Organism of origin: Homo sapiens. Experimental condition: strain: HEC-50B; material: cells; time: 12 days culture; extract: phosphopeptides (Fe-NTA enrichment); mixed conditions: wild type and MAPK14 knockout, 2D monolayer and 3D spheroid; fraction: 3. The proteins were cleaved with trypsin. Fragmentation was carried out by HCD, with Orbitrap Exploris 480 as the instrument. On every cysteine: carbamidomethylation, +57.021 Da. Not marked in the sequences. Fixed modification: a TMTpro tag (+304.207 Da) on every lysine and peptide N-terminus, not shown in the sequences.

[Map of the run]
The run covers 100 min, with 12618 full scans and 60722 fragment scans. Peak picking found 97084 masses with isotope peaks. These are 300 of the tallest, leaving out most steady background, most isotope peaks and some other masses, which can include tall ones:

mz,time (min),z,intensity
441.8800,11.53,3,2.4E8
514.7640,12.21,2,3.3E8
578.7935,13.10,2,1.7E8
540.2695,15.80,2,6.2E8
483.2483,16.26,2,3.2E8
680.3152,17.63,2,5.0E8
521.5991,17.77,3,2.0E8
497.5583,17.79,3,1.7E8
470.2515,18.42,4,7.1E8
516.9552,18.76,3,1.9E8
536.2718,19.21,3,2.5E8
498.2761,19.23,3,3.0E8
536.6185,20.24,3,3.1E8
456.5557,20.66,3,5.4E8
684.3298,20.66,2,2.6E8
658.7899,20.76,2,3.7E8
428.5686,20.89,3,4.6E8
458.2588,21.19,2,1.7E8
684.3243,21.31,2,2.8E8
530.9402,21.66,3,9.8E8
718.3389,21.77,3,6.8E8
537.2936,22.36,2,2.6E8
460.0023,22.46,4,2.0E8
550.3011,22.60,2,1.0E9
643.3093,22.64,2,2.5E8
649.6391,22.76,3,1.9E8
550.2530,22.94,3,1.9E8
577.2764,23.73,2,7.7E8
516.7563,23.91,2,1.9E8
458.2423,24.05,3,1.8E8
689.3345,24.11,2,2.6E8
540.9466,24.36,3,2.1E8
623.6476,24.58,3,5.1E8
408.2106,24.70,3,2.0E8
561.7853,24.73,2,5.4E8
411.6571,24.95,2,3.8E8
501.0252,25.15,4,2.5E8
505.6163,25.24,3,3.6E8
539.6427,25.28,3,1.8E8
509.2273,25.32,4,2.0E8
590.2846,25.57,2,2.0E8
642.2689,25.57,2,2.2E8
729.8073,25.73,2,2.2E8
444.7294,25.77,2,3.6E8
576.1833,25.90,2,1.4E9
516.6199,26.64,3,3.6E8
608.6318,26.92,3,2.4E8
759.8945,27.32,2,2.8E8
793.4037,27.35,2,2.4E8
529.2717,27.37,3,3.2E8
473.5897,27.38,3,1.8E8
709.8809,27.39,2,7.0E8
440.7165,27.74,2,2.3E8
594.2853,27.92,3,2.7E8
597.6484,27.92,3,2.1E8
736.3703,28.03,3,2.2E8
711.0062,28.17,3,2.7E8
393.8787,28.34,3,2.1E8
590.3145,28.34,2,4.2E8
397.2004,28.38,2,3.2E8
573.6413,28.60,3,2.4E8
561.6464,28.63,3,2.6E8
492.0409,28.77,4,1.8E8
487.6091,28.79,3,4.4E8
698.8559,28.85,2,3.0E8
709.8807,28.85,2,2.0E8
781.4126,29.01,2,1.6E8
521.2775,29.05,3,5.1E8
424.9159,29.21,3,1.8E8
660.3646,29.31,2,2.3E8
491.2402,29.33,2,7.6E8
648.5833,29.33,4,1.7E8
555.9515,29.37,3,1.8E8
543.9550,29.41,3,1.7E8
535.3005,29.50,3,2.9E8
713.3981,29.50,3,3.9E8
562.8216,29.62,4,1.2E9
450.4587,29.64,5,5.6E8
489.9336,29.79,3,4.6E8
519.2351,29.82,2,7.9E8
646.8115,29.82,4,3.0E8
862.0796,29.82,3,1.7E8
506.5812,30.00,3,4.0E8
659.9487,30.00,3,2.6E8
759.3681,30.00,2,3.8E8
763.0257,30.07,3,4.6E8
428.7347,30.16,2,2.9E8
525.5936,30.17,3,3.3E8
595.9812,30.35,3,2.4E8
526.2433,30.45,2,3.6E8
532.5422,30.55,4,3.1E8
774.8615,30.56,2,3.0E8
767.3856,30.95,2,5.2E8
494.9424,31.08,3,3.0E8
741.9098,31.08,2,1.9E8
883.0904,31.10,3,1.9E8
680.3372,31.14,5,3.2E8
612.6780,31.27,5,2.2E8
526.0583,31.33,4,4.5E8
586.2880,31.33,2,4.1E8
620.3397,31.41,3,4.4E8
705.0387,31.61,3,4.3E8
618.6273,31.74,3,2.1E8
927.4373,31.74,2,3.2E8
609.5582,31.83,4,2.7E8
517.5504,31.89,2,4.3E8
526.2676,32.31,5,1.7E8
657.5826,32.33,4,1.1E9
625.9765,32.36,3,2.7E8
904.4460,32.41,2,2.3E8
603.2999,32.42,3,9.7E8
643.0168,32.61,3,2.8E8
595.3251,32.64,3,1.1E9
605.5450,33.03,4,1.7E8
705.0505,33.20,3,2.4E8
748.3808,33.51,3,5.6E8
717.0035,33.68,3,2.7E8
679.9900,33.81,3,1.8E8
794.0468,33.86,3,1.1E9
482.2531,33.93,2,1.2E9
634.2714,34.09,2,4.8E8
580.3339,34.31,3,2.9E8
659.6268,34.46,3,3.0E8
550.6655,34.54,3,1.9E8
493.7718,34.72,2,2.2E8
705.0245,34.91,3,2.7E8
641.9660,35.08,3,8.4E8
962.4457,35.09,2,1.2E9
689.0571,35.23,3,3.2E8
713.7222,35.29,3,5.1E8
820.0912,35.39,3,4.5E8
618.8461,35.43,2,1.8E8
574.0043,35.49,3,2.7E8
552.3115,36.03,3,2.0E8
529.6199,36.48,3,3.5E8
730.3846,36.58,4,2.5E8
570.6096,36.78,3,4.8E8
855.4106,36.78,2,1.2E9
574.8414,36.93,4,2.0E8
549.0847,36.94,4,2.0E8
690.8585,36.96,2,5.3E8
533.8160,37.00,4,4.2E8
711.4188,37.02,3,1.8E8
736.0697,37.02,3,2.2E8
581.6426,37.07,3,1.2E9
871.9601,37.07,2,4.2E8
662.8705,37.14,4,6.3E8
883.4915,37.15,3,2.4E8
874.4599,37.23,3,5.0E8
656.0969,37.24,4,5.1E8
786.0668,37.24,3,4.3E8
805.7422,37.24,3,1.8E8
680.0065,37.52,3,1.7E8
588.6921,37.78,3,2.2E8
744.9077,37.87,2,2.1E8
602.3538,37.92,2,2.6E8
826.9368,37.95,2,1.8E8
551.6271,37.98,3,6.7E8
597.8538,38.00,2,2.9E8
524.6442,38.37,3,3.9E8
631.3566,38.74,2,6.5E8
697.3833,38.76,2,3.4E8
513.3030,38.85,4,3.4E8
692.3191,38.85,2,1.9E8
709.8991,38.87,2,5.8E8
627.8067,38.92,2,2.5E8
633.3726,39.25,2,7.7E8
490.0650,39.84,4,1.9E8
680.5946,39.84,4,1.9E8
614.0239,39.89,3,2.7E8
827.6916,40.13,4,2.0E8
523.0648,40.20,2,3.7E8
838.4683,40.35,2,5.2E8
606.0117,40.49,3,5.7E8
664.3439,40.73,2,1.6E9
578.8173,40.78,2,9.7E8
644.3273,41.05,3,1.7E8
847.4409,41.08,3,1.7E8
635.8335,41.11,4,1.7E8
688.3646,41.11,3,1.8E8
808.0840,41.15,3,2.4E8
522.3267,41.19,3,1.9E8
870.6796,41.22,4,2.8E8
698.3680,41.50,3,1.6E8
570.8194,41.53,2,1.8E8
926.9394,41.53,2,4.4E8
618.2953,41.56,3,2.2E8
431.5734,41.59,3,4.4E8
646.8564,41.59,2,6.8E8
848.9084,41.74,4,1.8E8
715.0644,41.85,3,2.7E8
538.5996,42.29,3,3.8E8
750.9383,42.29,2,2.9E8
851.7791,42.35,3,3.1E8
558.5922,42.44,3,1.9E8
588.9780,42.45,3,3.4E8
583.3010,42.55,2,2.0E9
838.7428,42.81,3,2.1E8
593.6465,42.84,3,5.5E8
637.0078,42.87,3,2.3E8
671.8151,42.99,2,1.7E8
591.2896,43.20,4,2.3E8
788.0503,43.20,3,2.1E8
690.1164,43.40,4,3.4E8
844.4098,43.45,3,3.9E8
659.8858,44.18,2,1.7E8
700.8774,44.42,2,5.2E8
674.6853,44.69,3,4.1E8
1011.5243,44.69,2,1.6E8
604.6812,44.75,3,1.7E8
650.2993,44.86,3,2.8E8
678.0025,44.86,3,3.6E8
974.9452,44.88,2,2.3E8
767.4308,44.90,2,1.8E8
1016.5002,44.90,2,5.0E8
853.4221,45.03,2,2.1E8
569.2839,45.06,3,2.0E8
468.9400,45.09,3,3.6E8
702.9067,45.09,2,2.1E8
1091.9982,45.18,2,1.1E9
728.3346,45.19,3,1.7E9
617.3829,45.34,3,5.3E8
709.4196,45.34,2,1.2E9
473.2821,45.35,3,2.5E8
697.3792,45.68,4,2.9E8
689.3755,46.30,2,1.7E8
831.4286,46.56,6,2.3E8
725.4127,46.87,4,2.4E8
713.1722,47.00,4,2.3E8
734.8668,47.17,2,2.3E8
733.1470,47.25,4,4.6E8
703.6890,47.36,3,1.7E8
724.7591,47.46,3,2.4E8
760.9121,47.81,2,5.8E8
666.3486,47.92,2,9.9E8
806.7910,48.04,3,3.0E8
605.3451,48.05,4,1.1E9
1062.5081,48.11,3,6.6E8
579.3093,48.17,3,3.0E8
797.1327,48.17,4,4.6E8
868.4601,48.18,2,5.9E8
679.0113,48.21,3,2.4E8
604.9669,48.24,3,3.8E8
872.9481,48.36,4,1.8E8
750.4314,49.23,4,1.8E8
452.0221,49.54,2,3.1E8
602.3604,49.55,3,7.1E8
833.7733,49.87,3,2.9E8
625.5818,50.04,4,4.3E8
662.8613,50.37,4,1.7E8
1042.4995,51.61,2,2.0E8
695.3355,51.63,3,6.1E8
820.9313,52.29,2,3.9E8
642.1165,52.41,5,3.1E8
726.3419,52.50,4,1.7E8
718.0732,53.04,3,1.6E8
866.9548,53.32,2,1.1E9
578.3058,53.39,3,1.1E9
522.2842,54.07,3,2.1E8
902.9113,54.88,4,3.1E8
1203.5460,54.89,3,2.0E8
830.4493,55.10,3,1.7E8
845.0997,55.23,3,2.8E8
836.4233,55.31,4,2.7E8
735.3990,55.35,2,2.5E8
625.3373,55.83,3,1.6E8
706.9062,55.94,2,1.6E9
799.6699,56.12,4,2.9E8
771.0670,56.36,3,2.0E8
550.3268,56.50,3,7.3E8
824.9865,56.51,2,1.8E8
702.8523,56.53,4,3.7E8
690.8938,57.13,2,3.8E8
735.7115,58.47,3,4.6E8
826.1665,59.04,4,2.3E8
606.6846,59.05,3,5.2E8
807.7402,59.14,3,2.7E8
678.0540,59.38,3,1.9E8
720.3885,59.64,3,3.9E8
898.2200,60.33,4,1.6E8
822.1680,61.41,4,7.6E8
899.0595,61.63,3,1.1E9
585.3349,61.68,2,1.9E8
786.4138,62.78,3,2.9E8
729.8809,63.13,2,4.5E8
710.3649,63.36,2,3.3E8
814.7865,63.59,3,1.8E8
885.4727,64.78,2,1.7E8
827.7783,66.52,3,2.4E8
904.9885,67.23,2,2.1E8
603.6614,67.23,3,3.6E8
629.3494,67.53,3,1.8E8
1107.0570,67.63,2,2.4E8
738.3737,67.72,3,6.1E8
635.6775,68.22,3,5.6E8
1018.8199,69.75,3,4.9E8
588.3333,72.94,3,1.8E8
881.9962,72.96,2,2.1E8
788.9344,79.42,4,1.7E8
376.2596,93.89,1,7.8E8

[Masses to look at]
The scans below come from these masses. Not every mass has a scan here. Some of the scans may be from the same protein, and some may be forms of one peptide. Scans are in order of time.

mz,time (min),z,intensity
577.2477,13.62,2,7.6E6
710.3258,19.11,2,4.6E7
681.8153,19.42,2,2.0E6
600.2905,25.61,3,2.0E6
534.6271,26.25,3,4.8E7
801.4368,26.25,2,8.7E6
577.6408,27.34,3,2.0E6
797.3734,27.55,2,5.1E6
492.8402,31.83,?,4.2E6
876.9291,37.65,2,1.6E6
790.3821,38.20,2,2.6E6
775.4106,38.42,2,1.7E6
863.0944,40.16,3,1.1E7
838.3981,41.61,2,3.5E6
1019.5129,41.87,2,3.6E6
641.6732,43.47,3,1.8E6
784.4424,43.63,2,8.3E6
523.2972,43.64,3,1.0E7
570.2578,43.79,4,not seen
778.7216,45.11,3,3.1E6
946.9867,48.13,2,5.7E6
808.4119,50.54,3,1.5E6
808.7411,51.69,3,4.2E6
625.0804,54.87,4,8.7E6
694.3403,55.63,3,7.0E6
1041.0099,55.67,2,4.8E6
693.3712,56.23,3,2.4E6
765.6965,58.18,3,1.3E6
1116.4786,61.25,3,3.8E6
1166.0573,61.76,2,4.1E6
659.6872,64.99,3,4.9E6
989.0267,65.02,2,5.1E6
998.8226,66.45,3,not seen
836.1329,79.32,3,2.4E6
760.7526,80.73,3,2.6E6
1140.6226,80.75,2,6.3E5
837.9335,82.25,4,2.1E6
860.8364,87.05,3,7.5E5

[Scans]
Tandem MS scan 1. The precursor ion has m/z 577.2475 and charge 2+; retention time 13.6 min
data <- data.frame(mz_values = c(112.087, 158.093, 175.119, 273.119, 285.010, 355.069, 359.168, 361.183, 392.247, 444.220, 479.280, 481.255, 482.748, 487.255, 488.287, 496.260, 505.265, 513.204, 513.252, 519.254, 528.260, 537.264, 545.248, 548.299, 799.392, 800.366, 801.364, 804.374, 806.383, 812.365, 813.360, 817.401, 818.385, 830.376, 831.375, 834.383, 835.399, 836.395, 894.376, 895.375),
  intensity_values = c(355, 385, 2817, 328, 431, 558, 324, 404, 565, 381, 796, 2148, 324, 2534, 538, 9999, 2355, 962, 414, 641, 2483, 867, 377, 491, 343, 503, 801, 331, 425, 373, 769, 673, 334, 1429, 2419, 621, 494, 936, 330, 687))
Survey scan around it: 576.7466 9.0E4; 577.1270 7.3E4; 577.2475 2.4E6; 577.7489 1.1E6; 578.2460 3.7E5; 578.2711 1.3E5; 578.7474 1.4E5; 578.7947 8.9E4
Peak labels: y1+ at 175.12; precursor-H3PO4++ at 528.26; b2+ at 479.28; b1+ at 392.25; b3-H3PO4+ at 548.30; y3+ at 361.18; y1-NH3+ at 158.09; y4-CH4SO+ at 444.22; precursor-CH4SO++ at 545.25; imm. R-NH3 at 112.09; y2-NH3+ at 273.12
Possible identities:
#1 SSS(ph)M(ox)ADR (confidence 95%)

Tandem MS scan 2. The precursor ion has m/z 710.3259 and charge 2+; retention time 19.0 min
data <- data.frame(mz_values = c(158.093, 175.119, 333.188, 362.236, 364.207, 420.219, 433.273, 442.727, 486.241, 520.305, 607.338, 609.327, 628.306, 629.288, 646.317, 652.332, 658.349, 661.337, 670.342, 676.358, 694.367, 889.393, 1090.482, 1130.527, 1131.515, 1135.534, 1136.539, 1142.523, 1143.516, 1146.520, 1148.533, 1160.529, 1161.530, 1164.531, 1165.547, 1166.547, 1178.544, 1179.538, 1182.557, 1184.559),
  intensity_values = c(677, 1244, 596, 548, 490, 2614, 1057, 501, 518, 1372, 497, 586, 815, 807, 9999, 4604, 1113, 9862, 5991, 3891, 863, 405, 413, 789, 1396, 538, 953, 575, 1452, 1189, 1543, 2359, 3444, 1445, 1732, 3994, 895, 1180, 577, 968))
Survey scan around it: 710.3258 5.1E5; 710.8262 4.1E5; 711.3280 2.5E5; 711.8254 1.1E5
Peak labels: y6+ at 646.32; precursor-H3PO4++ at 661.34; b5-H3PO4+ at 676.36; y4+ at 420.22; b3+ at 520.31; y1+ at 175.12; b2+ at 433.27; y6-H2O+ at 628.31; y6-NH3+ at 629.29; y1-NH3+ at 158.09; y3+ at 333.19; b1+ at 362.24; b4+ at 607.34; y9-H3PO4+ at 889.39
Possible identities:
#1 GASSS(ph)PESASR (confidence 98%)

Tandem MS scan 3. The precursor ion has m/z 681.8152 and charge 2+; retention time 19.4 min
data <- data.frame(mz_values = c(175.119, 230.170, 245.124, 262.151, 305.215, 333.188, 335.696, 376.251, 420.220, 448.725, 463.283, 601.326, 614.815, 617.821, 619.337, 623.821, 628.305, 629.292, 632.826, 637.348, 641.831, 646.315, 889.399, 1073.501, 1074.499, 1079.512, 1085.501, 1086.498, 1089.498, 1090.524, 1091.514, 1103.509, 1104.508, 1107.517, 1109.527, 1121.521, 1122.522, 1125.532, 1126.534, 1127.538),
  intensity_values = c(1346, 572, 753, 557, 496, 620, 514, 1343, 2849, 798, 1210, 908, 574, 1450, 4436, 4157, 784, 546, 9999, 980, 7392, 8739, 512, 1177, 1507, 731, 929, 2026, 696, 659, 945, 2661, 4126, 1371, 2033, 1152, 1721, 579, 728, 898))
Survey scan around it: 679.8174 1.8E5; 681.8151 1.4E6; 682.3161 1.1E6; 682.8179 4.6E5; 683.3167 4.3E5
Compared with scan 2, the neutral mass is about 57.02 Da lighter. The peaks in common include that scan's y1+, y3+, y4+ and y6+. Shifted by that mass: that scan's b2+ to 376.25 (b1+ here), b3+ to 463.28 (b2+ here).
Peak labels: precursor-H3PO4++ at 632.83; y6+ at 646.32; b4-H3PO4+ at 619.34; y4+ at 420.22; y1+ at 175.12; b1+ at 376.25; b2+ at 463.28; y6-H2O+ at 628.31; y2-NH3+ at 245.12; b9-H3PO4+ at 1090.52; y3+ at 333.19; y2+ at 262.15; y6-NH3+ at 629.29; y9-H3PO4+ at 889.40; tag ion at 305.22
Possible identities:
#1 ASSS(ph)PESASR (confidence 90%)
#2 ASS(ph)SPESASR (confidence 10%)

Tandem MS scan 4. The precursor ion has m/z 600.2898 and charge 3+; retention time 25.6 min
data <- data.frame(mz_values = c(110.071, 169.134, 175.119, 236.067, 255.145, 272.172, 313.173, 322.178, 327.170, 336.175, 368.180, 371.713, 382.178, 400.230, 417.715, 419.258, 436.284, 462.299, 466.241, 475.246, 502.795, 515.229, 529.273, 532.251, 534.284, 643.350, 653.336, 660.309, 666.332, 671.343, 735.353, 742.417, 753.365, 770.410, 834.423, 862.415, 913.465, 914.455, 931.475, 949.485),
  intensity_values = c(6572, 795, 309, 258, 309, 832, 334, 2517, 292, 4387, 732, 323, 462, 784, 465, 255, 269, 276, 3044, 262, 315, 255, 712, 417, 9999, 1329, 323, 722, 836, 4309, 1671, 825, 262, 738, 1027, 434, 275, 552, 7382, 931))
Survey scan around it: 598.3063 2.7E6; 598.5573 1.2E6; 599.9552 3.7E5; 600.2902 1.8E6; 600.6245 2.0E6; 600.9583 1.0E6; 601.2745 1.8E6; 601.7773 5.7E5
Peak labels: b3+ at 534.28; y8-H3PO4+ at 931.48; imm. H at 110.07; b4++ at 336.18; b4+ at 671.34; y8-H3PO4++ at 466.24; y6-H3PO4+ at 735.35; a4+ at 643.35; y7-H3PO4+ at 834.42; y5+ at 666.33; y2+ at 272.17; a5+ at 742.42; y3+ at 400.23; b5+ at 770.41; y6-H3PO4++ at 368.18; y4+ at 529.27; y7-H3PO4++ at 417.72; b4-H2O+ at 653.34; y1+ at 175.12; y2-NH3+ at 255.15; b4-H2O++ at 327.17; b2+ at 419.26; y8++ at 515.23
Possible identities:
#1 GGDHVPVS(ph)HEQPR (confidence 99%)

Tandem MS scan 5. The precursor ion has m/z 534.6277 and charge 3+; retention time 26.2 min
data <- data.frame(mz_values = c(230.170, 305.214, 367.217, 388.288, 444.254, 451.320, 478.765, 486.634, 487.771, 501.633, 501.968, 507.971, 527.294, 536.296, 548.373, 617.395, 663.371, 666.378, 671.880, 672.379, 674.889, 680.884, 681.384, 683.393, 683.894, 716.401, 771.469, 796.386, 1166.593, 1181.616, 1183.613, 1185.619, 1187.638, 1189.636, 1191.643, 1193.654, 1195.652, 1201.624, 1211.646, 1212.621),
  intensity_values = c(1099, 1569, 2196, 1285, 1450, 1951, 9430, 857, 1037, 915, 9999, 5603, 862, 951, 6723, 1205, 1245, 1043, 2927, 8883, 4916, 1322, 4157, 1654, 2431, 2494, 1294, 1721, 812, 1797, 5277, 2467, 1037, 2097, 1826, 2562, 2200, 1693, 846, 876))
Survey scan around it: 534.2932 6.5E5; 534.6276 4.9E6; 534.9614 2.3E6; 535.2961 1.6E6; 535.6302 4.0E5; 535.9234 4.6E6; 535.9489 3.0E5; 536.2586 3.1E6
Peak labels: precursor-H3PO4+++ at 501.97; b8-H3PO4++ at 478.77; y2+ at 548.37; b5-NH3+ at 716.40; b5++ at 367.22; y1+ at 451.32; tag ion at 305.21; b7++ at 444.25; y5-H3PO4+ at 771.47; y3-H3PO4+ at 617.40; b9-H3PO4++ at 527.29
Possible identities:
#1 GASGRPGS(ph)PK (confidence 85%)

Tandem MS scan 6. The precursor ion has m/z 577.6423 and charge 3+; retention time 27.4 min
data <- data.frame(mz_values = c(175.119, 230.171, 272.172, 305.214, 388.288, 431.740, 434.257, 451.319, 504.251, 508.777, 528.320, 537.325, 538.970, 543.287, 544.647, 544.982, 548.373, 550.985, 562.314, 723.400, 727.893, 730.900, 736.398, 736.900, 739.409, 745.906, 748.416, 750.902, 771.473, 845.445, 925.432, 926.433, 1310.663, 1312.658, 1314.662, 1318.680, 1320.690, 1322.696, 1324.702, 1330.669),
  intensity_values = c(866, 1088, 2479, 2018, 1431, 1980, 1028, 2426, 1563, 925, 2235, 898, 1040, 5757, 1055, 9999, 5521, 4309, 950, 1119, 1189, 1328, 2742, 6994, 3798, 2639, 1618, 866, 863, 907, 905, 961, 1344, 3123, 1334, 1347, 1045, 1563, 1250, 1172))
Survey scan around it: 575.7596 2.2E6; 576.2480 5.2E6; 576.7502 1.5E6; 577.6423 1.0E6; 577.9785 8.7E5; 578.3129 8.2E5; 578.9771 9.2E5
Compared with scan 5, this peptide measures about 129.04 Da heavier. Recurring here: that scan's y1+ and y2+. Moved by the same mass, divided by the ion's charge: scan 5's b5++ to 431.74 (b6++ here), b7++ to 508.78 (b8++ here).
Peak labels: precursor-H3PO4+++ at 544.98; b9-H3PO4++ at 543.29; y2+ at 548.37; y1+ at 451.32; tag ion at 305.21; b6++ at 431.74; b1+ at 434.26; b3+ at 562.31; b8++ at 508.78; b6-NH3+ at 845.45; y5-H3PO4+ at 771.47
Possible identities:
#1 EGASGRPGS(ph)PK (confidence 99%)

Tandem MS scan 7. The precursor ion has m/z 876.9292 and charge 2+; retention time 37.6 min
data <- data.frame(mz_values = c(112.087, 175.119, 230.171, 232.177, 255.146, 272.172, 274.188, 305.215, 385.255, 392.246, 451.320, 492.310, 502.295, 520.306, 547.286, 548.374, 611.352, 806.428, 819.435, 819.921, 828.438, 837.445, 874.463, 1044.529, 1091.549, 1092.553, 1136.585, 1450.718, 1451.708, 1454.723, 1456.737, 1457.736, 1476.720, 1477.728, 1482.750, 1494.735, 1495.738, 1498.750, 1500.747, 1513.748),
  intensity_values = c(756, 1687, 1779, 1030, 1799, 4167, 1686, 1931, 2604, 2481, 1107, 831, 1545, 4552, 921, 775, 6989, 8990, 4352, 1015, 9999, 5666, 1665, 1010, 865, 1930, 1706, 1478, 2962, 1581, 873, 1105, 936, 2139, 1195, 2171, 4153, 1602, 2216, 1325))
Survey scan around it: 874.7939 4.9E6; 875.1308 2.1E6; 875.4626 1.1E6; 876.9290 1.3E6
Peak labels: y5+ at 611.35; b2+ at 520.31; y2+ at 272.17; y3+ at 385.26; b1+ at 392.25; tag ion at 305.22; y2-NH3+ at 255.15; y1+ at 175.12; b5+ at 874.46; b2-H2O+ at 502.30; b7-H3PO4+ at 1044.53; a2+ at 492.31; imm. R-NH3 at 112.09
Possible identities:
#1 SQPQETS(ph)PELPR (confidence 90%)
#2 SQPQET(ph)SPELPR (confidence 10%)

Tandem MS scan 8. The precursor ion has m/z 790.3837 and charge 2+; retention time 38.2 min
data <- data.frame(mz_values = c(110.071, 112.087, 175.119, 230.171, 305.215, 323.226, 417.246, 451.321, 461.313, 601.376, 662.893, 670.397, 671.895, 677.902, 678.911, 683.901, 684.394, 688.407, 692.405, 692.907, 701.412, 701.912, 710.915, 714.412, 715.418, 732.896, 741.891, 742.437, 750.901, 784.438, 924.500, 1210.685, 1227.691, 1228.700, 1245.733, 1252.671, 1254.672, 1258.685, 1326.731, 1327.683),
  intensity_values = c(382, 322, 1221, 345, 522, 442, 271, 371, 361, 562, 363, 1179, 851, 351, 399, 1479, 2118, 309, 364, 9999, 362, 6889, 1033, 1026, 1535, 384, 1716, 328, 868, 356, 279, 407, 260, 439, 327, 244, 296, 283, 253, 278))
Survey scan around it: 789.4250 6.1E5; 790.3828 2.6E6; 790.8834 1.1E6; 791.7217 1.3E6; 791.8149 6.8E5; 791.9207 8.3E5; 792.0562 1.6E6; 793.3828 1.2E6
Peak labels: y1+ at 175.12; y6+ at 714.41; b3-H3PO4+ at 601.38; tag ion at 305.22; b1+ at 461.31; imm. R-NH3 at 112.09; y3+ at 417.25
Possible identities:
#1 RAS(ph)S(ph)PSLIER (confidence 65%)
#2 RAS(ph)SPS(ph)LIER (confidence 15%)
#3 RASS(ph)PS(ph)LIER (confidence 10%)

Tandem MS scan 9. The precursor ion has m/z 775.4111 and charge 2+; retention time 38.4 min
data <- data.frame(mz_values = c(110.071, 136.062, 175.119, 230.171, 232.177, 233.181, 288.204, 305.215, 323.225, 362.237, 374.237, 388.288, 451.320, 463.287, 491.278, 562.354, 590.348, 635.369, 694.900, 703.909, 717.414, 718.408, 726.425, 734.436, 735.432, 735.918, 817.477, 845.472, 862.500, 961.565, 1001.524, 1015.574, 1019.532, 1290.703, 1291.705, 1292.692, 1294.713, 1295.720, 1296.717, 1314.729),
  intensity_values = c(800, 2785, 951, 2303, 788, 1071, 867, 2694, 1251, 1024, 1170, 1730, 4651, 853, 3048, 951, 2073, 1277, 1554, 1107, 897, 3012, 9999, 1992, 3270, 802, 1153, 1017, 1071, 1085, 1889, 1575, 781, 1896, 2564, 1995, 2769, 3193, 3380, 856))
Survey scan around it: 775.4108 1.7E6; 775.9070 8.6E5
Peak labels: precursor-H3PO4++ at 726.43; y1+ at 451.32; b2+ at 491.28; b4+ at 718.41; tag ion at 305.22; b3+ at 590.35; y4-H3PO4+ at 734.44; b7-H3PO4+ at 1001.52; y3-H3PO4+ at 635.37; b5+ at 817.48; y6-H3PO4+ at 961.57; y5-H3PO4+ at 862.50; b1+ at 362.24; a3+ at 562.35; a2+ at 463.29
Possible identities:
#1 GEVQVS(ph)DK (confidence 99%)

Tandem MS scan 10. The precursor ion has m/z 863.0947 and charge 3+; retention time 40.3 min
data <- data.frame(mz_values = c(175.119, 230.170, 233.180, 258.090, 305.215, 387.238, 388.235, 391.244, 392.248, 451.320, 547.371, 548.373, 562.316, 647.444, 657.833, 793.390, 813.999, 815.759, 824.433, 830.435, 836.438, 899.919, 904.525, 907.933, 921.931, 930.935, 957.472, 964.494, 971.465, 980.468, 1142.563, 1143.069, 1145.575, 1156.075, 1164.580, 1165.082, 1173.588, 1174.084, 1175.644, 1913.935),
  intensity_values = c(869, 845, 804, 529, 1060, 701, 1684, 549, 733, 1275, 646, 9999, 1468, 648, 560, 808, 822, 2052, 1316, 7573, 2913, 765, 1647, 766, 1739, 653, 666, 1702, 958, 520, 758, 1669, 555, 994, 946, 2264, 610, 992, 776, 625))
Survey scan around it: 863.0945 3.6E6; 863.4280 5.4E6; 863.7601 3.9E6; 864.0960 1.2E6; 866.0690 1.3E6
Peak labels: y2+ at 548.37; precursor-H3PO4+++ at 830.44; b15-H3PO4++ at 921.93; y15++ at 964.49; y5+ at 904.53; b3-H3PO4+ at 562.32; y1+ at 451.32; tag ion at 305.22; b16-H3PO4++ at 971.47; b13-H3PO4++ at 793.39; y8+ at 1175.64; b1+ at 392.25; y3+ at 647.44; b10-H3PO4++ at 657.83; int. PC at 258.09
Possible identities:
#1 STS(ph)GPRPGCQPSSPCVPK (confidence 75%)
#2 ST(ph)SGPRPGCQPSSPCVPK (confidence 15%)

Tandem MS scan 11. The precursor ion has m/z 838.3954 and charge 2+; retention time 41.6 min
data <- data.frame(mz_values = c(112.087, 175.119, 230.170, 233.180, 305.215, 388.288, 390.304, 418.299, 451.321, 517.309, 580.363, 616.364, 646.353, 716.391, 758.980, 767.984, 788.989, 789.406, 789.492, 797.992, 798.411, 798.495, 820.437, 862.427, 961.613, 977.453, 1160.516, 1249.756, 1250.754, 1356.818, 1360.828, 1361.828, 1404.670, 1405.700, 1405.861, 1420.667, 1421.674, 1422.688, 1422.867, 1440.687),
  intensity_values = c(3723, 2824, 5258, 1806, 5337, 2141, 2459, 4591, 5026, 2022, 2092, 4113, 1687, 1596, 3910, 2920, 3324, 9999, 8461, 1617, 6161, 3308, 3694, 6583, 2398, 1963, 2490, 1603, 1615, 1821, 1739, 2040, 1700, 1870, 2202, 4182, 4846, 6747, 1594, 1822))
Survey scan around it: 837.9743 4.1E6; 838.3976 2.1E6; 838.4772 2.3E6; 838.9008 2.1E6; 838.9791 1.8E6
Peak labels: precursor-H3PO4++ at 789.41; y7+ at 862.43; tag ion at 305.22; b1+ at 418.30; imm. R-NH3 at 112.09; y1+ at 175.12; y10-H3PO4+ at 1160.52; a1+ at 390.30; y4+ at 517.31; y8+ at 977.45; y5+ at 646.35; b4-H3PO4+ at 716.39
Possible identities:
#1 INS(ph)DSEELTQR (confidence 99%)

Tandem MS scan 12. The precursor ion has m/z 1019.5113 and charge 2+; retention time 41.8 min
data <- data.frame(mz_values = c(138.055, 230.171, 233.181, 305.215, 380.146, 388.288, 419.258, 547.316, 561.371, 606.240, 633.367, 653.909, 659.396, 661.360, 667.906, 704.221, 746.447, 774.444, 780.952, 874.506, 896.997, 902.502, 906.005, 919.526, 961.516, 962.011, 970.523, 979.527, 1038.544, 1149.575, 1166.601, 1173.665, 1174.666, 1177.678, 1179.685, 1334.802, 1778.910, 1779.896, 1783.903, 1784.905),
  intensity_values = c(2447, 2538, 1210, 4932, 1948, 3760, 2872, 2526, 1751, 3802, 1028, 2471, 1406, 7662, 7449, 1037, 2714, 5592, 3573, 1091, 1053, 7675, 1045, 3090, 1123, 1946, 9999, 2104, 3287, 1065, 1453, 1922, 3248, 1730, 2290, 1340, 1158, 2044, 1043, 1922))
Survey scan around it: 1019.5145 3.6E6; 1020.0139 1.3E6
Peak labels: precursor-H3PO4++ at 970.52; b5+ at 902.50; b3+ at 661.36; b6++ at 667.91; b4+ at 774.44; tag ion at 305.22; y5-H3PO4+ at 606.24; b8++ at 780.95; y6-H3PO4+ at 1038.54; b1+ at 419.26; a4+ at 746.45; b2+ at 547.32; y3-H3PO4+ at 380.15; int. QK at 561.37; y7-H3PO4+ at 1166.60; b6-NH3++ at 659.40; b6+ at 1334.80; a5+ at 874.51; b10-H3PO4++ at 897.00; y5+ at 704.22; a3+ at 633.37
Possible identities:
#1 NQNIQKPEYS(ph)E (confidence 99%)

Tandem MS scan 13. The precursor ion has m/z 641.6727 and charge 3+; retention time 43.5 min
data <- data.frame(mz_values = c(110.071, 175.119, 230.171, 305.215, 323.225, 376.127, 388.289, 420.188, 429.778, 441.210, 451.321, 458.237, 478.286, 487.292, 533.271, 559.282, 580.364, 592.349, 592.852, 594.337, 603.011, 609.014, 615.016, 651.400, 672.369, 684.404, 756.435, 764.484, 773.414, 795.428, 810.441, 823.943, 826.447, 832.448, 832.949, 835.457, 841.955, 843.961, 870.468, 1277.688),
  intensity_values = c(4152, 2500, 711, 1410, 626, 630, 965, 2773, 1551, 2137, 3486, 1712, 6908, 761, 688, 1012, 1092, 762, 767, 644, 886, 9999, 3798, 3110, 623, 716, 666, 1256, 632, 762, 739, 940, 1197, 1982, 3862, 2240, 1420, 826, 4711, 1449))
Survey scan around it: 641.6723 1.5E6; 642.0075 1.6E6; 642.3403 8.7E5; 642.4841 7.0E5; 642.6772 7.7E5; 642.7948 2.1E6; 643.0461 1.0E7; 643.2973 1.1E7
Peak labels: precursor-H3PO4+++ at 609.01; b7-H3PO4++ at 478.29; y8+ at 870.47; y1+ at 175.12; y4-NH3+ at 441.21; y4+ at 458.24; y13-H3PO4+ at 1277.69; tag ion at 305.22; y5+ at 559.28; b11-H3PO4++ at 684.40; b5-NH3+ at 756.44; y7+ at 773.41; y6+ at 672.37
Possible identities:
#1 SRPAGLS(ph)PTLTPGER (confidence 98%)

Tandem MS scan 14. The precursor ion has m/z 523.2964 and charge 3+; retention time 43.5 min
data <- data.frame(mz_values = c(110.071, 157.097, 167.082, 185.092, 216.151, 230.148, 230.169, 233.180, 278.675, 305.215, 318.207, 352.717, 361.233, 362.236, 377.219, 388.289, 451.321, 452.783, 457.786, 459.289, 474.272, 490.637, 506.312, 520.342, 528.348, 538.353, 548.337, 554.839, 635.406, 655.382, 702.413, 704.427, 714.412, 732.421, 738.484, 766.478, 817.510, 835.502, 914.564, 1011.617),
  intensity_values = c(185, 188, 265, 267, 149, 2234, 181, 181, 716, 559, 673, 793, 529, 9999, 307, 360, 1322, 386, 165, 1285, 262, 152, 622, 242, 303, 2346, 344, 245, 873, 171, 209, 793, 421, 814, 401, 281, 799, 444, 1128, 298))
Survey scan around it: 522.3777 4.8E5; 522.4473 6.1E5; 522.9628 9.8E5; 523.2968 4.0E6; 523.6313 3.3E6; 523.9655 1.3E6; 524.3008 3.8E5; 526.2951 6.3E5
Peak labels: b1+ at 362.24; y2+ at 538.35; y1+ at 451.32; b2+ at 459.29; y6-H3PO4+ at 914.56; y3+ at 635.41; y5-H3PO4+ at 817.51; y4-H3PO4++ at 352.72; y4-H3PO4+ at 704.43; y3++ at 318.21; y7-H3PO4++ at 506.31; tag ion at 305.22; b6-H3PO4+ at 835.50; a5+ at 738.48; a3+ at 528.35; y7-H3PO4+ at 1011.62; b5+ at 766.48; int. PS at 185.09; int. PS-H2O at 167.08; y8-H3PO4++ at 554.84; y2-H2O+ at 520.34; int. PS-CO at 157.10; y6-H3PO4++ at 457.79; precursor-H3PO4+++ at 490.64
Possible identities:
#1 GPPPIS(ph)PSK (confidence 99%)

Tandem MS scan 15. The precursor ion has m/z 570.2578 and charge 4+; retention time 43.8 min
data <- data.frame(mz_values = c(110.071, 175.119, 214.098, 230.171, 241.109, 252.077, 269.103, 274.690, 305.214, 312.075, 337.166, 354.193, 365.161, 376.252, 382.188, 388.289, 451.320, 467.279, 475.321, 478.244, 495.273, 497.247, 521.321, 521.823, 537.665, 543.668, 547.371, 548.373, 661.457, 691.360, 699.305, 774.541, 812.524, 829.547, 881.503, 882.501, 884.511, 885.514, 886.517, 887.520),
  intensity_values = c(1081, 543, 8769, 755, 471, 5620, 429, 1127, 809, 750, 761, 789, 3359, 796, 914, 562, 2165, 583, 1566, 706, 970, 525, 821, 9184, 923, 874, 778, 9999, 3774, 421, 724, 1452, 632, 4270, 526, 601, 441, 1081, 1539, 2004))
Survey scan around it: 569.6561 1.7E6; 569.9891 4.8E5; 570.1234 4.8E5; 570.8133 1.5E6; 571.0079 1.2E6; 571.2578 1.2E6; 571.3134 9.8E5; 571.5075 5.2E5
Peak labels: nothing assigned
Possible identities: no reliable match

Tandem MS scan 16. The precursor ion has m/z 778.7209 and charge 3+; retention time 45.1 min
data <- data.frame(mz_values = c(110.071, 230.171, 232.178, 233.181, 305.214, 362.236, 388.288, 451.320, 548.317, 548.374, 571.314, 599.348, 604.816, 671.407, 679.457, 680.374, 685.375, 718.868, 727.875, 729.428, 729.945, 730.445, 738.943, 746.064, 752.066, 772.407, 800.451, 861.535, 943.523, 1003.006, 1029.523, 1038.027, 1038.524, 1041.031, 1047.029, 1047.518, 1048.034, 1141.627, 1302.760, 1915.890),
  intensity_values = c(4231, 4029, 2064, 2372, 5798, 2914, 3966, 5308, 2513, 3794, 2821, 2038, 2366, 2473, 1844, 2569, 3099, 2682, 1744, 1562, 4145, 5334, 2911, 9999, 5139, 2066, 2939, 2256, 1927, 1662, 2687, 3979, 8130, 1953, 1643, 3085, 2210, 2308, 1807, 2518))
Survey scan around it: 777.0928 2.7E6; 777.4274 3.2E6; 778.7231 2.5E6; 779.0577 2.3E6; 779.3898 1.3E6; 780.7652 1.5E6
Peak labels: precursor-H3PO4+++ at 746.06; tag ion at 305.21; y1+ at 451.32; imm. H at 110.07; b3+ at 685.38; y4+ at 800.45; b1+ at 362.24; b11-H3PO4++ at 718.87; b2+ at 548.32; y3+ at 671.41; b9-H3PO4++ at 604.82; b4+ at 772.41
Possible identities:
#1 GWHSPGRGS(ph)LDEGYK (confidence 85%)
#2 GWHS(ph)PGRGSLDEGYK (confidence 15%)

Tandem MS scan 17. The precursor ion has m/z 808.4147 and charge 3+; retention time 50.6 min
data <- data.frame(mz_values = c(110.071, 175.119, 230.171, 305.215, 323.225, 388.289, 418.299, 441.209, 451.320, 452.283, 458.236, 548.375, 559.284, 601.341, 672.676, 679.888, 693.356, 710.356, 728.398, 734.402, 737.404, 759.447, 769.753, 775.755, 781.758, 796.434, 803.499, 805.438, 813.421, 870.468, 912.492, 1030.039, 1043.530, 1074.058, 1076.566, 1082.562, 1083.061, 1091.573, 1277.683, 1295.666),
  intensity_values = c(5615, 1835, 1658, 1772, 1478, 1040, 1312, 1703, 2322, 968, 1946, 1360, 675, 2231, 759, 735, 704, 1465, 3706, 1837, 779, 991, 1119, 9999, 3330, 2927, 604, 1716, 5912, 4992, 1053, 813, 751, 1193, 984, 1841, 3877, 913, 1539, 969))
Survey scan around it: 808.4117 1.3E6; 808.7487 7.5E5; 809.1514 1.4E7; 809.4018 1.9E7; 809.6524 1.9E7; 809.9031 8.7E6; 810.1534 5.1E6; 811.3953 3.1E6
Against scan 13, the neutral mass is about 500.23 Da heavier. The peaks in common include that scan's y1+, y4+, y5+ and y8+.
Peak labels: precursor-H3PO4+++ at 775.76; y8+ at 870.47; b12-H3PO4++ at 728.40; y16-H3PO4++ at 796.43; y4+ at 458.24; b4+ at 734.40; y1+ at 175.12; tag ion at 305.22; b5+ at 805.44; y4-NH3+ at 441.21; y13-H3PO4+ at 1277.68; y5+ at 559.28
Possible identities:
#1 NSLDASRPAGLS(ph)PTLTPGER (confidence 90%)

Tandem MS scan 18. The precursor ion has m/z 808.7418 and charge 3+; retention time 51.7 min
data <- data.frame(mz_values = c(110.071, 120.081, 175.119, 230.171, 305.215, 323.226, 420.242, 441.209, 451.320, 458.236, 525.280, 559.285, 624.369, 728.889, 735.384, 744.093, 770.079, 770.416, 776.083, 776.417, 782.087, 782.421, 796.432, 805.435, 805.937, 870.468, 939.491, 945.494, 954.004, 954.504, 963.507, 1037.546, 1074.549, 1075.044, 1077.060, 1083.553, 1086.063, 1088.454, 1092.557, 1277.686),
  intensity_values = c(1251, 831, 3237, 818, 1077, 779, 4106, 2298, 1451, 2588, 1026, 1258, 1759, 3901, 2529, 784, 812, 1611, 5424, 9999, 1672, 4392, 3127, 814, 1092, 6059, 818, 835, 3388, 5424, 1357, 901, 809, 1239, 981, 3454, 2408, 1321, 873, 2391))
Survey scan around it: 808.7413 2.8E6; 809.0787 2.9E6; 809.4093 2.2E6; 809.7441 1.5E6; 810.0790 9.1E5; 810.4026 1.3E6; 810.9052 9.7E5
Relative to scan 17, this peptide measures about 0.98 Da heavier. The peaks in common include that scan's y1+, y4+, y5+ and y8+. Moved by the same mass: that scan's b4+ to 735.38.
Peak labels: precursor-H3PO4+++ M+1 at 776.42; y8+ at 870.47; precursor-H3PO4+++ at 776.08; y19-H3PO4++ M+1 at 954.50; b1+ at 420.24; b12-H3PO4++ at 728.89; y19-H3PO4++ at 954.00; y1+ at 175.12; y16-H3PO4++ at 796.43; y4+ at 458.24; b4+ at 735.38; y13-H2O+ at 1277.69; y4-NH3+ at 441.21; y5+ at 559.29; tag ion at 305.22; y9-H2O+ at 939.49
Possible identities:
#1 N(deam)SLDAS(ph)RPAGLSPTLTPGER (confidence 90%)

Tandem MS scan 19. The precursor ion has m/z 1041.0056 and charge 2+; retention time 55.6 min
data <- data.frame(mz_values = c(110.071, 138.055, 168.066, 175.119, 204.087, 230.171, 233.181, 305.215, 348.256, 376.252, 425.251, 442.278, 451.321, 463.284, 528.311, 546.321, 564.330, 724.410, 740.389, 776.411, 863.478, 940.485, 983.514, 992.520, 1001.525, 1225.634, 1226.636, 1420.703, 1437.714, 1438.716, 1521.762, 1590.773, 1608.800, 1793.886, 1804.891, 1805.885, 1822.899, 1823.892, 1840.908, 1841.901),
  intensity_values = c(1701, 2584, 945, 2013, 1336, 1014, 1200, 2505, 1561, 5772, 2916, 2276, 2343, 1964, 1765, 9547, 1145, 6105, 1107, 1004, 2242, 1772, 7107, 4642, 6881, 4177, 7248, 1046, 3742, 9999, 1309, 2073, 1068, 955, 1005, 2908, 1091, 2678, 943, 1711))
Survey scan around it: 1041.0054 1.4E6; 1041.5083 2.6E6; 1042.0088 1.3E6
Peak labels: b3-H3PO4+ at 546.32; y7+ at 724.41; b1+ at 376.25; y11+ at 1225.63; y13+ at 1437.71; y4-NH3+ at 425.25; tag ion at 305.22; y4+ at 442.28; y1+ at 175.12; b2+ at 463.28; y9+ at 940.49; a1+ at 348.26
Possible identities:
#1 AST(ph)PDWVSEGPQPGLR (confidence 99%)

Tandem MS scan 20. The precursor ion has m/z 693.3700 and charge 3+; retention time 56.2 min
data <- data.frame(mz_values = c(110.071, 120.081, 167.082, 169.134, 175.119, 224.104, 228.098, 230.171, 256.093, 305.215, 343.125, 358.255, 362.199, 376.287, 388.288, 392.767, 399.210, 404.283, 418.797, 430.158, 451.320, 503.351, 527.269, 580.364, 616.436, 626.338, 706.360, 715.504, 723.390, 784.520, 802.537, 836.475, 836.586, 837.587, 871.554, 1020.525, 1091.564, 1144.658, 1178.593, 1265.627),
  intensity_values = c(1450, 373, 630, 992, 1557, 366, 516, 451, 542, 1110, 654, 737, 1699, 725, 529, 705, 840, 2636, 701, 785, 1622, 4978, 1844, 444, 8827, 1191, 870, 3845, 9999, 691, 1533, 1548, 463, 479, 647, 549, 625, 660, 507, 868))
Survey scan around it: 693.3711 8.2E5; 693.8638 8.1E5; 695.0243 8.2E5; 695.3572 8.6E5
Peak labels: y6+ at 723.39; b3+ at 616.44; b2+ at 503.35; b4+ at 715.50; b1+ at 404.28; y4+ at 527.27; y6++ at 362.20; y1+ at 175.12; y7+ at 836.48; b5+ at 802.54; imm. H at 110.07; y5+ at 626.34; tag ion at 305.22; y6-NH3+ at 706.36; y12-H3PO4+ at 1265.63; y3+ at 399.21; a1+ at 376.29; b5-H2O+ at 784.52; b9-H3PO4+ at 1144.66; b6-H2O+ at 871.55; y10-H3PO4+ at 1091.56; y9-H3PO4+ at 1020.53; y11-H3PO4+ at 1178.59
Possible identities:
#1 VVLVSSAS(ph)DIPVQSHR (confidence 95%)

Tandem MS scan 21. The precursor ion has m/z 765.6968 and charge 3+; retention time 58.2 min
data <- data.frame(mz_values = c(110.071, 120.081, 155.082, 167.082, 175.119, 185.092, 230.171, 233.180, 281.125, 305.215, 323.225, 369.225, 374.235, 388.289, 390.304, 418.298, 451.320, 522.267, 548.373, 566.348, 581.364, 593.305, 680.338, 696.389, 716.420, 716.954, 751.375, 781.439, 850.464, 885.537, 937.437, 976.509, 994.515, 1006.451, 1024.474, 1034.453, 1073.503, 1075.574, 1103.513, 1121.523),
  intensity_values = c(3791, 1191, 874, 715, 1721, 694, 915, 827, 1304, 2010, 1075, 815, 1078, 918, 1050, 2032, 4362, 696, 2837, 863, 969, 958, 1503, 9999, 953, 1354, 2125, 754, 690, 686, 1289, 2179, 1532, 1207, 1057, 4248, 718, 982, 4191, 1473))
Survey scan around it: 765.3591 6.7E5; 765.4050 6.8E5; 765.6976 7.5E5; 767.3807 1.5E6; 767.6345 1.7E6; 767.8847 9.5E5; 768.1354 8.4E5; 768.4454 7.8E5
Peak labels: b3+ at 696.39; y11-H3PO4+ at 1103.51; b7-H2O+ at 976.51; y7+ at 751.38; b1+ at 418.30; tag ion at 305.22; y1+ at 175.12; b7+ at 994.52; y6+ at 680.34; y9+ at 937.44; y10-H3PO4+ at 1006.45; imm. F at 120.08; a1+ at 390.30; b8-H2O+ at 1075.57; b2+ at 581.36; y5+ at 593.31; int. PG at 155.08; y4+ at 522.27; b5+ at 850.46
Possible identities:
#1 IYDPGGSVPS(ph)GEASAAFER as its M+1 isotope (confidence 65%)
#2 IYDPGGS(ph)VPSGEASAAFER as its M+1 isotope (confidence 35%)

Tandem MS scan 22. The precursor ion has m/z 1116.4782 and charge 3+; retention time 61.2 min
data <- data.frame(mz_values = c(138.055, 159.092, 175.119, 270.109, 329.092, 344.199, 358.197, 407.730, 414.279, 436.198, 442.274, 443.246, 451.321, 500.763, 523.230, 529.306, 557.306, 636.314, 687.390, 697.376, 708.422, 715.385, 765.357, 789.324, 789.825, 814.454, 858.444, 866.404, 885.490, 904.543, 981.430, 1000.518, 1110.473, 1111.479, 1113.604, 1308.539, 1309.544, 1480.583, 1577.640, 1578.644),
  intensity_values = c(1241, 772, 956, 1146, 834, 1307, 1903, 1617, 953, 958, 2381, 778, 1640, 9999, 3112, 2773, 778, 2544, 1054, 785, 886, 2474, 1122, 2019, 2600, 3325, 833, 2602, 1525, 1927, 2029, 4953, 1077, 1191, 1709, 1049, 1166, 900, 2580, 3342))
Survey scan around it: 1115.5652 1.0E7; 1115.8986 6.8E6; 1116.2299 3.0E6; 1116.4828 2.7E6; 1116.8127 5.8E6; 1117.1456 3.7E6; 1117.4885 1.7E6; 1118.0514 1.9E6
Peak labels: b6++ at 500.76; b6+ at 1000.52; b25-NH3++ at 1578.64; b4+ at 814.45; y4+ at 523.23; b2+ at 529.31; y7+ at 866.40; y14-H3PO4++ M+1 at 789.83; y14-H3PO4+ at 1577.64; y5+ at 636.31; b3+ at 715.39; b1+ at 442.27; y8+ at 981.43; y14-H3PO4++ at 789.32; b3++ at 358.20; b7+ at 1113.60; b4++ at 407.73; b5+ at 885.49; y9+ M+1 at 1111.48; y11-H3PO4+ M+1 at 1309.54; int. DPG at 270.11; y6+ at 765.36; y9+ at 1110.47; a3+ at 687.39; y11-H3PO4+ at 1308.54; y3+ at 436.20; y1+ at 175.12; a1+ at 414.28; y13-H3PO4+ at 1480.58; b3-H2O+ at 697.38; b5++ at 443.25; b7++ at 557.31; imm. W at 159.09
Possible identities:
#1 HSWVADIQGCVDPGDS(ph)EEDTELSCTR (confidence 99%)

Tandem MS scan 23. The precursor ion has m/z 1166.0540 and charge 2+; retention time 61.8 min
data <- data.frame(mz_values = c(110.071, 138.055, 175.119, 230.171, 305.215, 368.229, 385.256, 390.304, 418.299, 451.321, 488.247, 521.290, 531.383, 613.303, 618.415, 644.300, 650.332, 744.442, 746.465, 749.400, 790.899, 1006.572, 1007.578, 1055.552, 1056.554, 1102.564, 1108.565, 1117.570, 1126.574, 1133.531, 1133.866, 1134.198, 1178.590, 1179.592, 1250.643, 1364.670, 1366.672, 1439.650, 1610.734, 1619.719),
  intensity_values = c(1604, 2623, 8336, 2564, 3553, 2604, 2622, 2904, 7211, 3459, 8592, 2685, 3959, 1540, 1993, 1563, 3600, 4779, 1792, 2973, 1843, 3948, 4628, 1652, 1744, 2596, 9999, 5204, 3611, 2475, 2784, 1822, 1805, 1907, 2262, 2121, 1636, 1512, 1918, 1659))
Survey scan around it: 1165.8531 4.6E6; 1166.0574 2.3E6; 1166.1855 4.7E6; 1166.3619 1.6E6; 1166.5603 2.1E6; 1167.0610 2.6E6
Peak labels: y4+ at 488.25; y1+ at 175.12; b1+ at 418.30; b2+ at 531.38; tag ion at 305.22; a1+ at 390.30; b3+ at 618.42; b8+ M+1 at 1179.59; b8+ at 1178.59; y10-H3PO4+ M+1 at 1056.55; y10-H3PO4+ at 1055.55; y6-H3PO4+ at 644.30
Possible identities:
#1 LLSSNEDDANILSS(ph)PTDR (confidence 75%)
#2 LLSSNEDDANILS(ph)SPTDR (confidence 15%)

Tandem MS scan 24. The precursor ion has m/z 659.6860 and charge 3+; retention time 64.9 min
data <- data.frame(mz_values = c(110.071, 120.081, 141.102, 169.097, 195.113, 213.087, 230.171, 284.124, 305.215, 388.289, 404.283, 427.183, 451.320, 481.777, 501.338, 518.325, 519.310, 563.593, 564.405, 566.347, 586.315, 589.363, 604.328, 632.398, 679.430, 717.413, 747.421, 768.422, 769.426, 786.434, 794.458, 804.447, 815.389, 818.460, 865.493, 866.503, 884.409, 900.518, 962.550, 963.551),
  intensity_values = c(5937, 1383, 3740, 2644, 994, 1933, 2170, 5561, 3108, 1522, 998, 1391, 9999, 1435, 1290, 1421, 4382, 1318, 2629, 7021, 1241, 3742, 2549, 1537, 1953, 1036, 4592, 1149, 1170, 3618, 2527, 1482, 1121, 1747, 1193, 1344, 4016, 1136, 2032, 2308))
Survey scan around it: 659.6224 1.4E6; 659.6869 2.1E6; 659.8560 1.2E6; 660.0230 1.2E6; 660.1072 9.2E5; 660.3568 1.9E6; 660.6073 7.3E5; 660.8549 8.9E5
Peak labels: y1+ at 451.32; y2+ at 566.35; int. PAD at 284.12; b5-H2O+ at 884.41; tag ion at 305.22; b3-H3PO4+ at 604.33; y4+ at 794.46; y6+ M+1 at 963.55; y6+ at 962.55; y3+ at 679.43; b5-H3PO4+ at 804.45; y6++ at 481.78; y5+ at 865.49; b4+ at 815.39; b4-H3PO4+ at 717.41
Possible identities:
#1 TS(ph)EISIPADLDK (confidence 85%)
#2 T(ph)SEISIPADLDK (confidence 15%)

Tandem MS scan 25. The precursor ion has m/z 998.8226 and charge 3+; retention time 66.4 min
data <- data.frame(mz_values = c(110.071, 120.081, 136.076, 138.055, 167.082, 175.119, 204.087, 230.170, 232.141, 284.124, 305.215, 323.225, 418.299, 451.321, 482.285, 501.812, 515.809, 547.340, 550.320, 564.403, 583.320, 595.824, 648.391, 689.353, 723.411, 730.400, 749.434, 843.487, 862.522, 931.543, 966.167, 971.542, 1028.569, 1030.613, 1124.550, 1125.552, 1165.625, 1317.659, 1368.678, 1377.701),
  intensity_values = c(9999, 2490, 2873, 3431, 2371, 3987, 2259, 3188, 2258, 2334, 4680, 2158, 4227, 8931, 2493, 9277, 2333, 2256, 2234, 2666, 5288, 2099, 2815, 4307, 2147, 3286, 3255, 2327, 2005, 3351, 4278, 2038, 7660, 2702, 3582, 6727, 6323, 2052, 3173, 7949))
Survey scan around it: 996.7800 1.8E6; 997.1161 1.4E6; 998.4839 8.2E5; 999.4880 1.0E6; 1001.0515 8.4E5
Peak labels: imm. H at 110.07; y12+ at 1377.70; y9+ at 1028.57; y10+ at 1165.63; tag ion at 305.22; y12++ at 689.35; precursor-H3PO4+++ at 966.17; b1+ at 418.30; y1+ at 175.12; b6-H3PO4+ at 931.54; y6+ at 730.40; b4+ at 749.43; b3+ at 648.39; b7-H3PO4+ at 1030.61; y4+ at 482.29; imm. F at 120.08; y7+ at 843.49; y2+ at 232.14; b2+ at 547.34; y8+ at 971.54; b5+ at 862.52
Possible identities:
#1 LETTLS(ph)VCAEEPDHGQLFTHLGR (confidence 99%)

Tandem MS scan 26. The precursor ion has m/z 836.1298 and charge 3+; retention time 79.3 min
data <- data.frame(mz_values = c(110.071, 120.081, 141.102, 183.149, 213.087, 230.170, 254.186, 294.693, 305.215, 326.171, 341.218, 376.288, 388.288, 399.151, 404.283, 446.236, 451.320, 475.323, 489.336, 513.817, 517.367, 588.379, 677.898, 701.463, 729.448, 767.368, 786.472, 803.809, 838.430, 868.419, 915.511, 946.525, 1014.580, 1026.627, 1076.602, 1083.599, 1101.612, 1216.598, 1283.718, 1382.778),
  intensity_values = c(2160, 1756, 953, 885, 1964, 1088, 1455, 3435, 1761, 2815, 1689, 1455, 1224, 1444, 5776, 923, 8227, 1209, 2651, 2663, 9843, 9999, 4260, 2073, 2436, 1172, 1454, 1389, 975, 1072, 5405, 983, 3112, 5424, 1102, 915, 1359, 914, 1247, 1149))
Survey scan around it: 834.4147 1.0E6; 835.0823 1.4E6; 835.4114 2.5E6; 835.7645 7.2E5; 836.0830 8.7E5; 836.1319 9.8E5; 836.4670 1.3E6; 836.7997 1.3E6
Peak labels: y2+ at 588.38; b2+ at 517.37; y1+ at 451.32; b1+ at 404.28; y6+ at 1026.63; b6+ at 915.51; y2++ at 294.69; b7+ at 1014.58; int. LPN(deam) at 326.17; y6++ at 513.82; b4+ at 729.45; imm. H at 110.07; y3+ at 701.46; int. PN(deam) at 213.09; tag ion at 305.22; a1+ at 376.29; b5+ at 786.47; int. PN(deam)GE at 399.15; b10-H3PO4+ at 1283.72; b11-H3PO4+ at 1382.78; y15-H3PO4++ at 946.53; b8-H3PO4+ at 1083.60
Possible identities:
#1 VLPN(deam)GEVS(ph)LSVPDLIHK (confidence 50%)

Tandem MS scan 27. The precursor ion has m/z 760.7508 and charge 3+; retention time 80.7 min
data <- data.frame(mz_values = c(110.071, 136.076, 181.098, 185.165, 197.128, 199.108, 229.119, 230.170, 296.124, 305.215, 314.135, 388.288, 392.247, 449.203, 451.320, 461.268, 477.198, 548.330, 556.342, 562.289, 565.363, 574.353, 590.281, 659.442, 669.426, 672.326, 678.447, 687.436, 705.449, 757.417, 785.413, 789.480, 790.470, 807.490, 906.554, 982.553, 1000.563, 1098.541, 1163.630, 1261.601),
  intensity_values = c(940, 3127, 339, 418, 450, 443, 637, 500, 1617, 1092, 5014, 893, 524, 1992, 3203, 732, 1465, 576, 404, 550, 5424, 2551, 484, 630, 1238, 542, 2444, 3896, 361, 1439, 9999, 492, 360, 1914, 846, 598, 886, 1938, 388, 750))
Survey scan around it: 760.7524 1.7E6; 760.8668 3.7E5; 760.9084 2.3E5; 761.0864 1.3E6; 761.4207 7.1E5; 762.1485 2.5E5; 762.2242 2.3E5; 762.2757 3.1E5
Peak labels: b4+ at 785.41; y2+ at 565.36; int. PTD at 314.14; b4-H3PO4+ at 687.44; y1+ at 451.32; imm. Y at 136.08; b3-H3PO4+ at 574.35; y3+ at 678.45; b7+ at 1098.54; y4+ at 807.49; int. PTD-H2O at 296.12; int. PTDY at 477.20; a4+ at 757.42; tag ion at 305.22; b7-H3PO4+ at 1000.56; y5+ at 906.55; b8+ at 1261.60; b2-H3PO4+ at 461.27; int. VE at 229.12; b3+ at 672.33; b1+ at 392.25; y4-H2O+ at 789.48; int. PTDYL at 590.28; int. PT at 199.11; b8-H3PO4+ at 1163.63; y4-NH3+ at 790.47; int. PT-H2O at 181.10
Possible identities:
#1 SS(ph)LLPTDYLVEINK (confidence 98%)

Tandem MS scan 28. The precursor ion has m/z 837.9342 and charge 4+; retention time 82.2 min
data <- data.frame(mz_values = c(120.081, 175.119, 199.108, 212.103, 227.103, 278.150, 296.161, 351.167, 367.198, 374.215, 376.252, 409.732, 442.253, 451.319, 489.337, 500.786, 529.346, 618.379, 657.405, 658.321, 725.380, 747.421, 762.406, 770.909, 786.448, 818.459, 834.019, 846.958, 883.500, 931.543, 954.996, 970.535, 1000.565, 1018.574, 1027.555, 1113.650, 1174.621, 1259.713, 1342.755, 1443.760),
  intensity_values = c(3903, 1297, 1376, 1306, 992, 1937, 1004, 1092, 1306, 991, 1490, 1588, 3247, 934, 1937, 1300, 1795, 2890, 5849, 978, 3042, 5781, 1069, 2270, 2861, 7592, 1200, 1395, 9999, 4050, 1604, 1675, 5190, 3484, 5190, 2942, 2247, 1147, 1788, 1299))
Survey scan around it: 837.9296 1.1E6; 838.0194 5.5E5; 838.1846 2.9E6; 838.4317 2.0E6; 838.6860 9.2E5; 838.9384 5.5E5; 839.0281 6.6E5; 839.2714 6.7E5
Peak labels: y9+ at 883.50; b5+ at 818.46; y7+ at 657.41; b4+ at 747.42; b7-H2O+ at 1000.57; y11+ at 1027.56; b6+ at 931.54; imm. F at 120.08; b7+ at 1018.57; y9++ at 442.25; b8-H2O+ at 1113.65; b3+ at 618.38; y8+ at 786.45; y16++ at 770.91; y12+ at 1174.62; int. PPT-H2O at 278.15; b2+ at 489.34; y5+ at 529.35; b10-H3PO4+ at 1342.76; y10+ at 970.54; y20++ at 955.00; b1+ at 376.25; int. PT at 199.11; int. PPTA at 367.20; y15+ at 1443.76; y1+ at 175.12; b9+ at 1259.71; int. PPT at 296.16; int. PE at 227.10
Possible identities:
#1 ALEEALSIQT(ph)PPSSPPTAFGSPEGAGALLR (confidence 80%)
#2 ALEEALSIQTPPSS(ph)PPTAFGSPEGAGALLR (confidence 15%)

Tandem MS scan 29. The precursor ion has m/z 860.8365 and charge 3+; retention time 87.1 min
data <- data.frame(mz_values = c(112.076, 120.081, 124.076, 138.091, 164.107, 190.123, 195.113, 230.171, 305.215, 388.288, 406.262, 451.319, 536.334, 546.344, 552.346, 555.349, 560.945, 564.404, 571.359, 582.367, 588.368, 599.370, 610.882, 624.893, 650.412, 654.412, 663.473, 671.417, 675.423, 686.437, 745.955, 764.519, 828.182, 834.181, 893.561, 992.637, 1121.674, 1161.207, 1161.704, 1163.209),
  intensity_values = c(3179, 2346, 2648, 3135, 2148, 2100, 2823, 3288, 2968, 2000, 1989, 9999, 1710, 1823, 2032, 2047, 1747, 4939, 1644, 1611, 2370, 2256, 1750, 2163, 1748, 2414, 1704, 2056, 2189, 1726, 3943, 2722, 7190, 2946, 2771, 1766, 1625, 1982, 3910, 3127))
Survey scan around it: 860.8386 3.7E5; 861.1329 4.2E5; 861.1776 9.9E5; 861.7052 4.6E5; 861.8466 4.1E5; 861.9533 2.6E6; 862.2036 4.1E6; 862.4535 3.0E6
Peak labels: y1+ at 451.32; precursor-H3PO4+++ at 828.18; y2+ at 564.40; b8-H3PO4++ at 745.96; tag ion at 305.22; y5+ at 893.56; y4+ at 764.52; b3-H3PO4+ at 588.37; b6-H3PO4++ at 624.89; b1+ at 406.26; y6+ at 992.64; y3+ at 663.47; y7+ at 1121.67
Possible identities:
#1 TLS(ph)EVKLEVETVIK (confidence 90%)

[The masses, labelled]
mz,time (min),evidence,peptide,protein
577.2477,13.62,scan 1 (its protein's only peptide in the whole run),SSS(ph)M(ox)ADR,BAG2 (rests on one peptide)
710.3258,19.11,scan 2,GASSS(ph)PESASR,VGLL4
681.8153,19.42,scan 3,ASSS(ph)PESASR (site uncertain),VGLL4
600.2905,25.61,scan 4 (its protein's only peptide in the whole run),GGDHVPVS(ph)HEQPR,SLC38A10 (rests on one peptide)
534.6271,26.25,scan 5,GASGRPGS(ph)PK,TNIP1
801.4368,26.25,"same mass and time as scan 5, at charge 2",GASGRPGS(ph)PK,TNIP1
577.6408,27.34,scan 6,EGASGRPGS(ph)PK,TNIP1
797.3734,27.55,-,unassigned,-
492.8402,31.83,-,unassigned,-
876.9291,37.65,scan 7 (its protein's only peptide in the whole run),SQPQETS(ph)PELPR (site uncertain),TRAFD1 (rests on one peptide)
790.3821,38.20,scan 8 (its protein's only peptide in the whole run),RAS(ph)S(ph)PSLIER (site uncertain),C1orf226 (rests on one peptide)
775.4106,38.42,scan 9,GEVQVS(ph)DK,SBDS
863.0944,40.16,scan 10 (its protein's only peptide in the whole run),STS(ph)GPRPGCQPSSPCVPK (site uncertain),TRAFD1 (rests on one peptide)
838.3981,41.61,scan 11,INS(ph)DSEELTQR,UTRN
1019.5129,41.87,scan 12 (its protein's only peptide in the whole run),NQNIQKPEYS(ph)E,MGME1 (rests on one peptide)
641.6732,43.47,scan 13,SRPAGLS(ph)PTLTPGER,VGLL4
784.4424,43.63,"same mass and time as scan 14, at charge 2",GPPPIS(ph)PSK,VGLL4
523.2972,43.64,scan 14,GPPPIS(ph)PSK,VGLL4
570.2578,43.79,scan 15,unassigned,-
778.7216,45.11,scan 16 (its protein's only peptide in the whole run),GWHSPGRGS(ph)LDEGYK (site uncertain),CATSPERZ (rests on one peptide)
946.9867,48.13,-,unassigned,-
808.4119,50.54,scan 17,NSLDASRPAGLS(ph)PTLTPGER,VGLL4
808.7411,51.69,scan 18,N(deam)SLDAS(ph)RPAGLSPTLTPGER,VGLL4
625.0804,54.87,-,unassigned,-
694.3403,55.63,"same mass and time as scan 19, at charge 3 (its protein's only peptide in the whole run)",AST(ph)PDWVSEGPQPGLR,MISP (rests on one peptide)
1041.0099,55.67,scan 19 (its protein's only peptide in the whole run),AST(ph)PDWVSEGPQPGLR,MISP (rests on one peptide)
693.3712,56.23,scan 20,VVLVSSAS(ph)DIPVQSHR,UTRN
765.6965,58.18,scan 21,IYDPGGSVPS(ph)GEASAAFER as its M+1 isotope (site uncertain),TNIP1
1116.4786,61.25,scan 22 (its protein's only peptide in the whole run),HSWVADIQGCVDPGDS(ph)EEDTELSCTR,SH2B2 (rests on one peptide)
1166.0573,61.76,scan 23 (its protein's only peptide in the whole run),LLSSNEDDANILSS(ph)PTDR (site uncertain),MED24 (rests on one peptide)
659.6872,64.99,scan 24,TS(ph)EISIPADLDK (site uncertain),UTRN
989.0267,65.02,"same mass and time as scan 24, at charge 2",TS(ph)EISIPADLDK (site uncertain),UTRN
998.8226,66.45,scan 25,LETTLS(ph)VCAEEPDHGQLFTHLGR,TNIP1
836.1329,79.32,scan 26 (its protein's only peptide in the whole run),VLPN(deam)GEVS(ph)LSVPDLIHK (uncertain),"C1orf226, if the peptide is right (rests on one peptide)"
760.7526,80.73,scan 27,SS(ph)LLPTDYLVEINK,UTRN
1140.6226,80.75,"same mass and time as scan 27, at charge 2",SS(ph)LLPTDYLVEINK,UTRN
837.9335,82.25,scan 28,ALEEALSIQT(ph)PPSSPPTAFGSPEGAGALLR (site uncertain),TNIP1
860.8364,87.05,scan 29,TLS(ph)EVKLEVETVIK,UTRN

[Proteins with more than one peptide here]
- Scans 2, 3, 13, 14, 17 and 18: 5 peptides of Transcription cofactor vestigial-like protein 4 (VGLL4, Q14135). These scans cover residues 47-55, 138-157 and 258-268 of its 290 residues.
- Scans 5, 6, 21, 25 and 28: 5 peptides of TNFAIP3-interacting protein 1 (TNIP1, Q15025). These scans cover residues 9-27, 164-186, 258-268 and 422-451 of its 636 residues.
- Scans 7 and 10: 2 peptides of TRAF-type zinc finger domain-containing protein 1 (TRAFD1, O14545). These scans cover residues 409-420 and 468-485 of its 582 residues.
- Scans 11, 20, 24, 27 and 29: 5 peptides of Utrophin (UTRN, P46939). These scans cover residues 610-620, 1484-1497, 1865-1878 and 2206-2233 of its 3433 residues.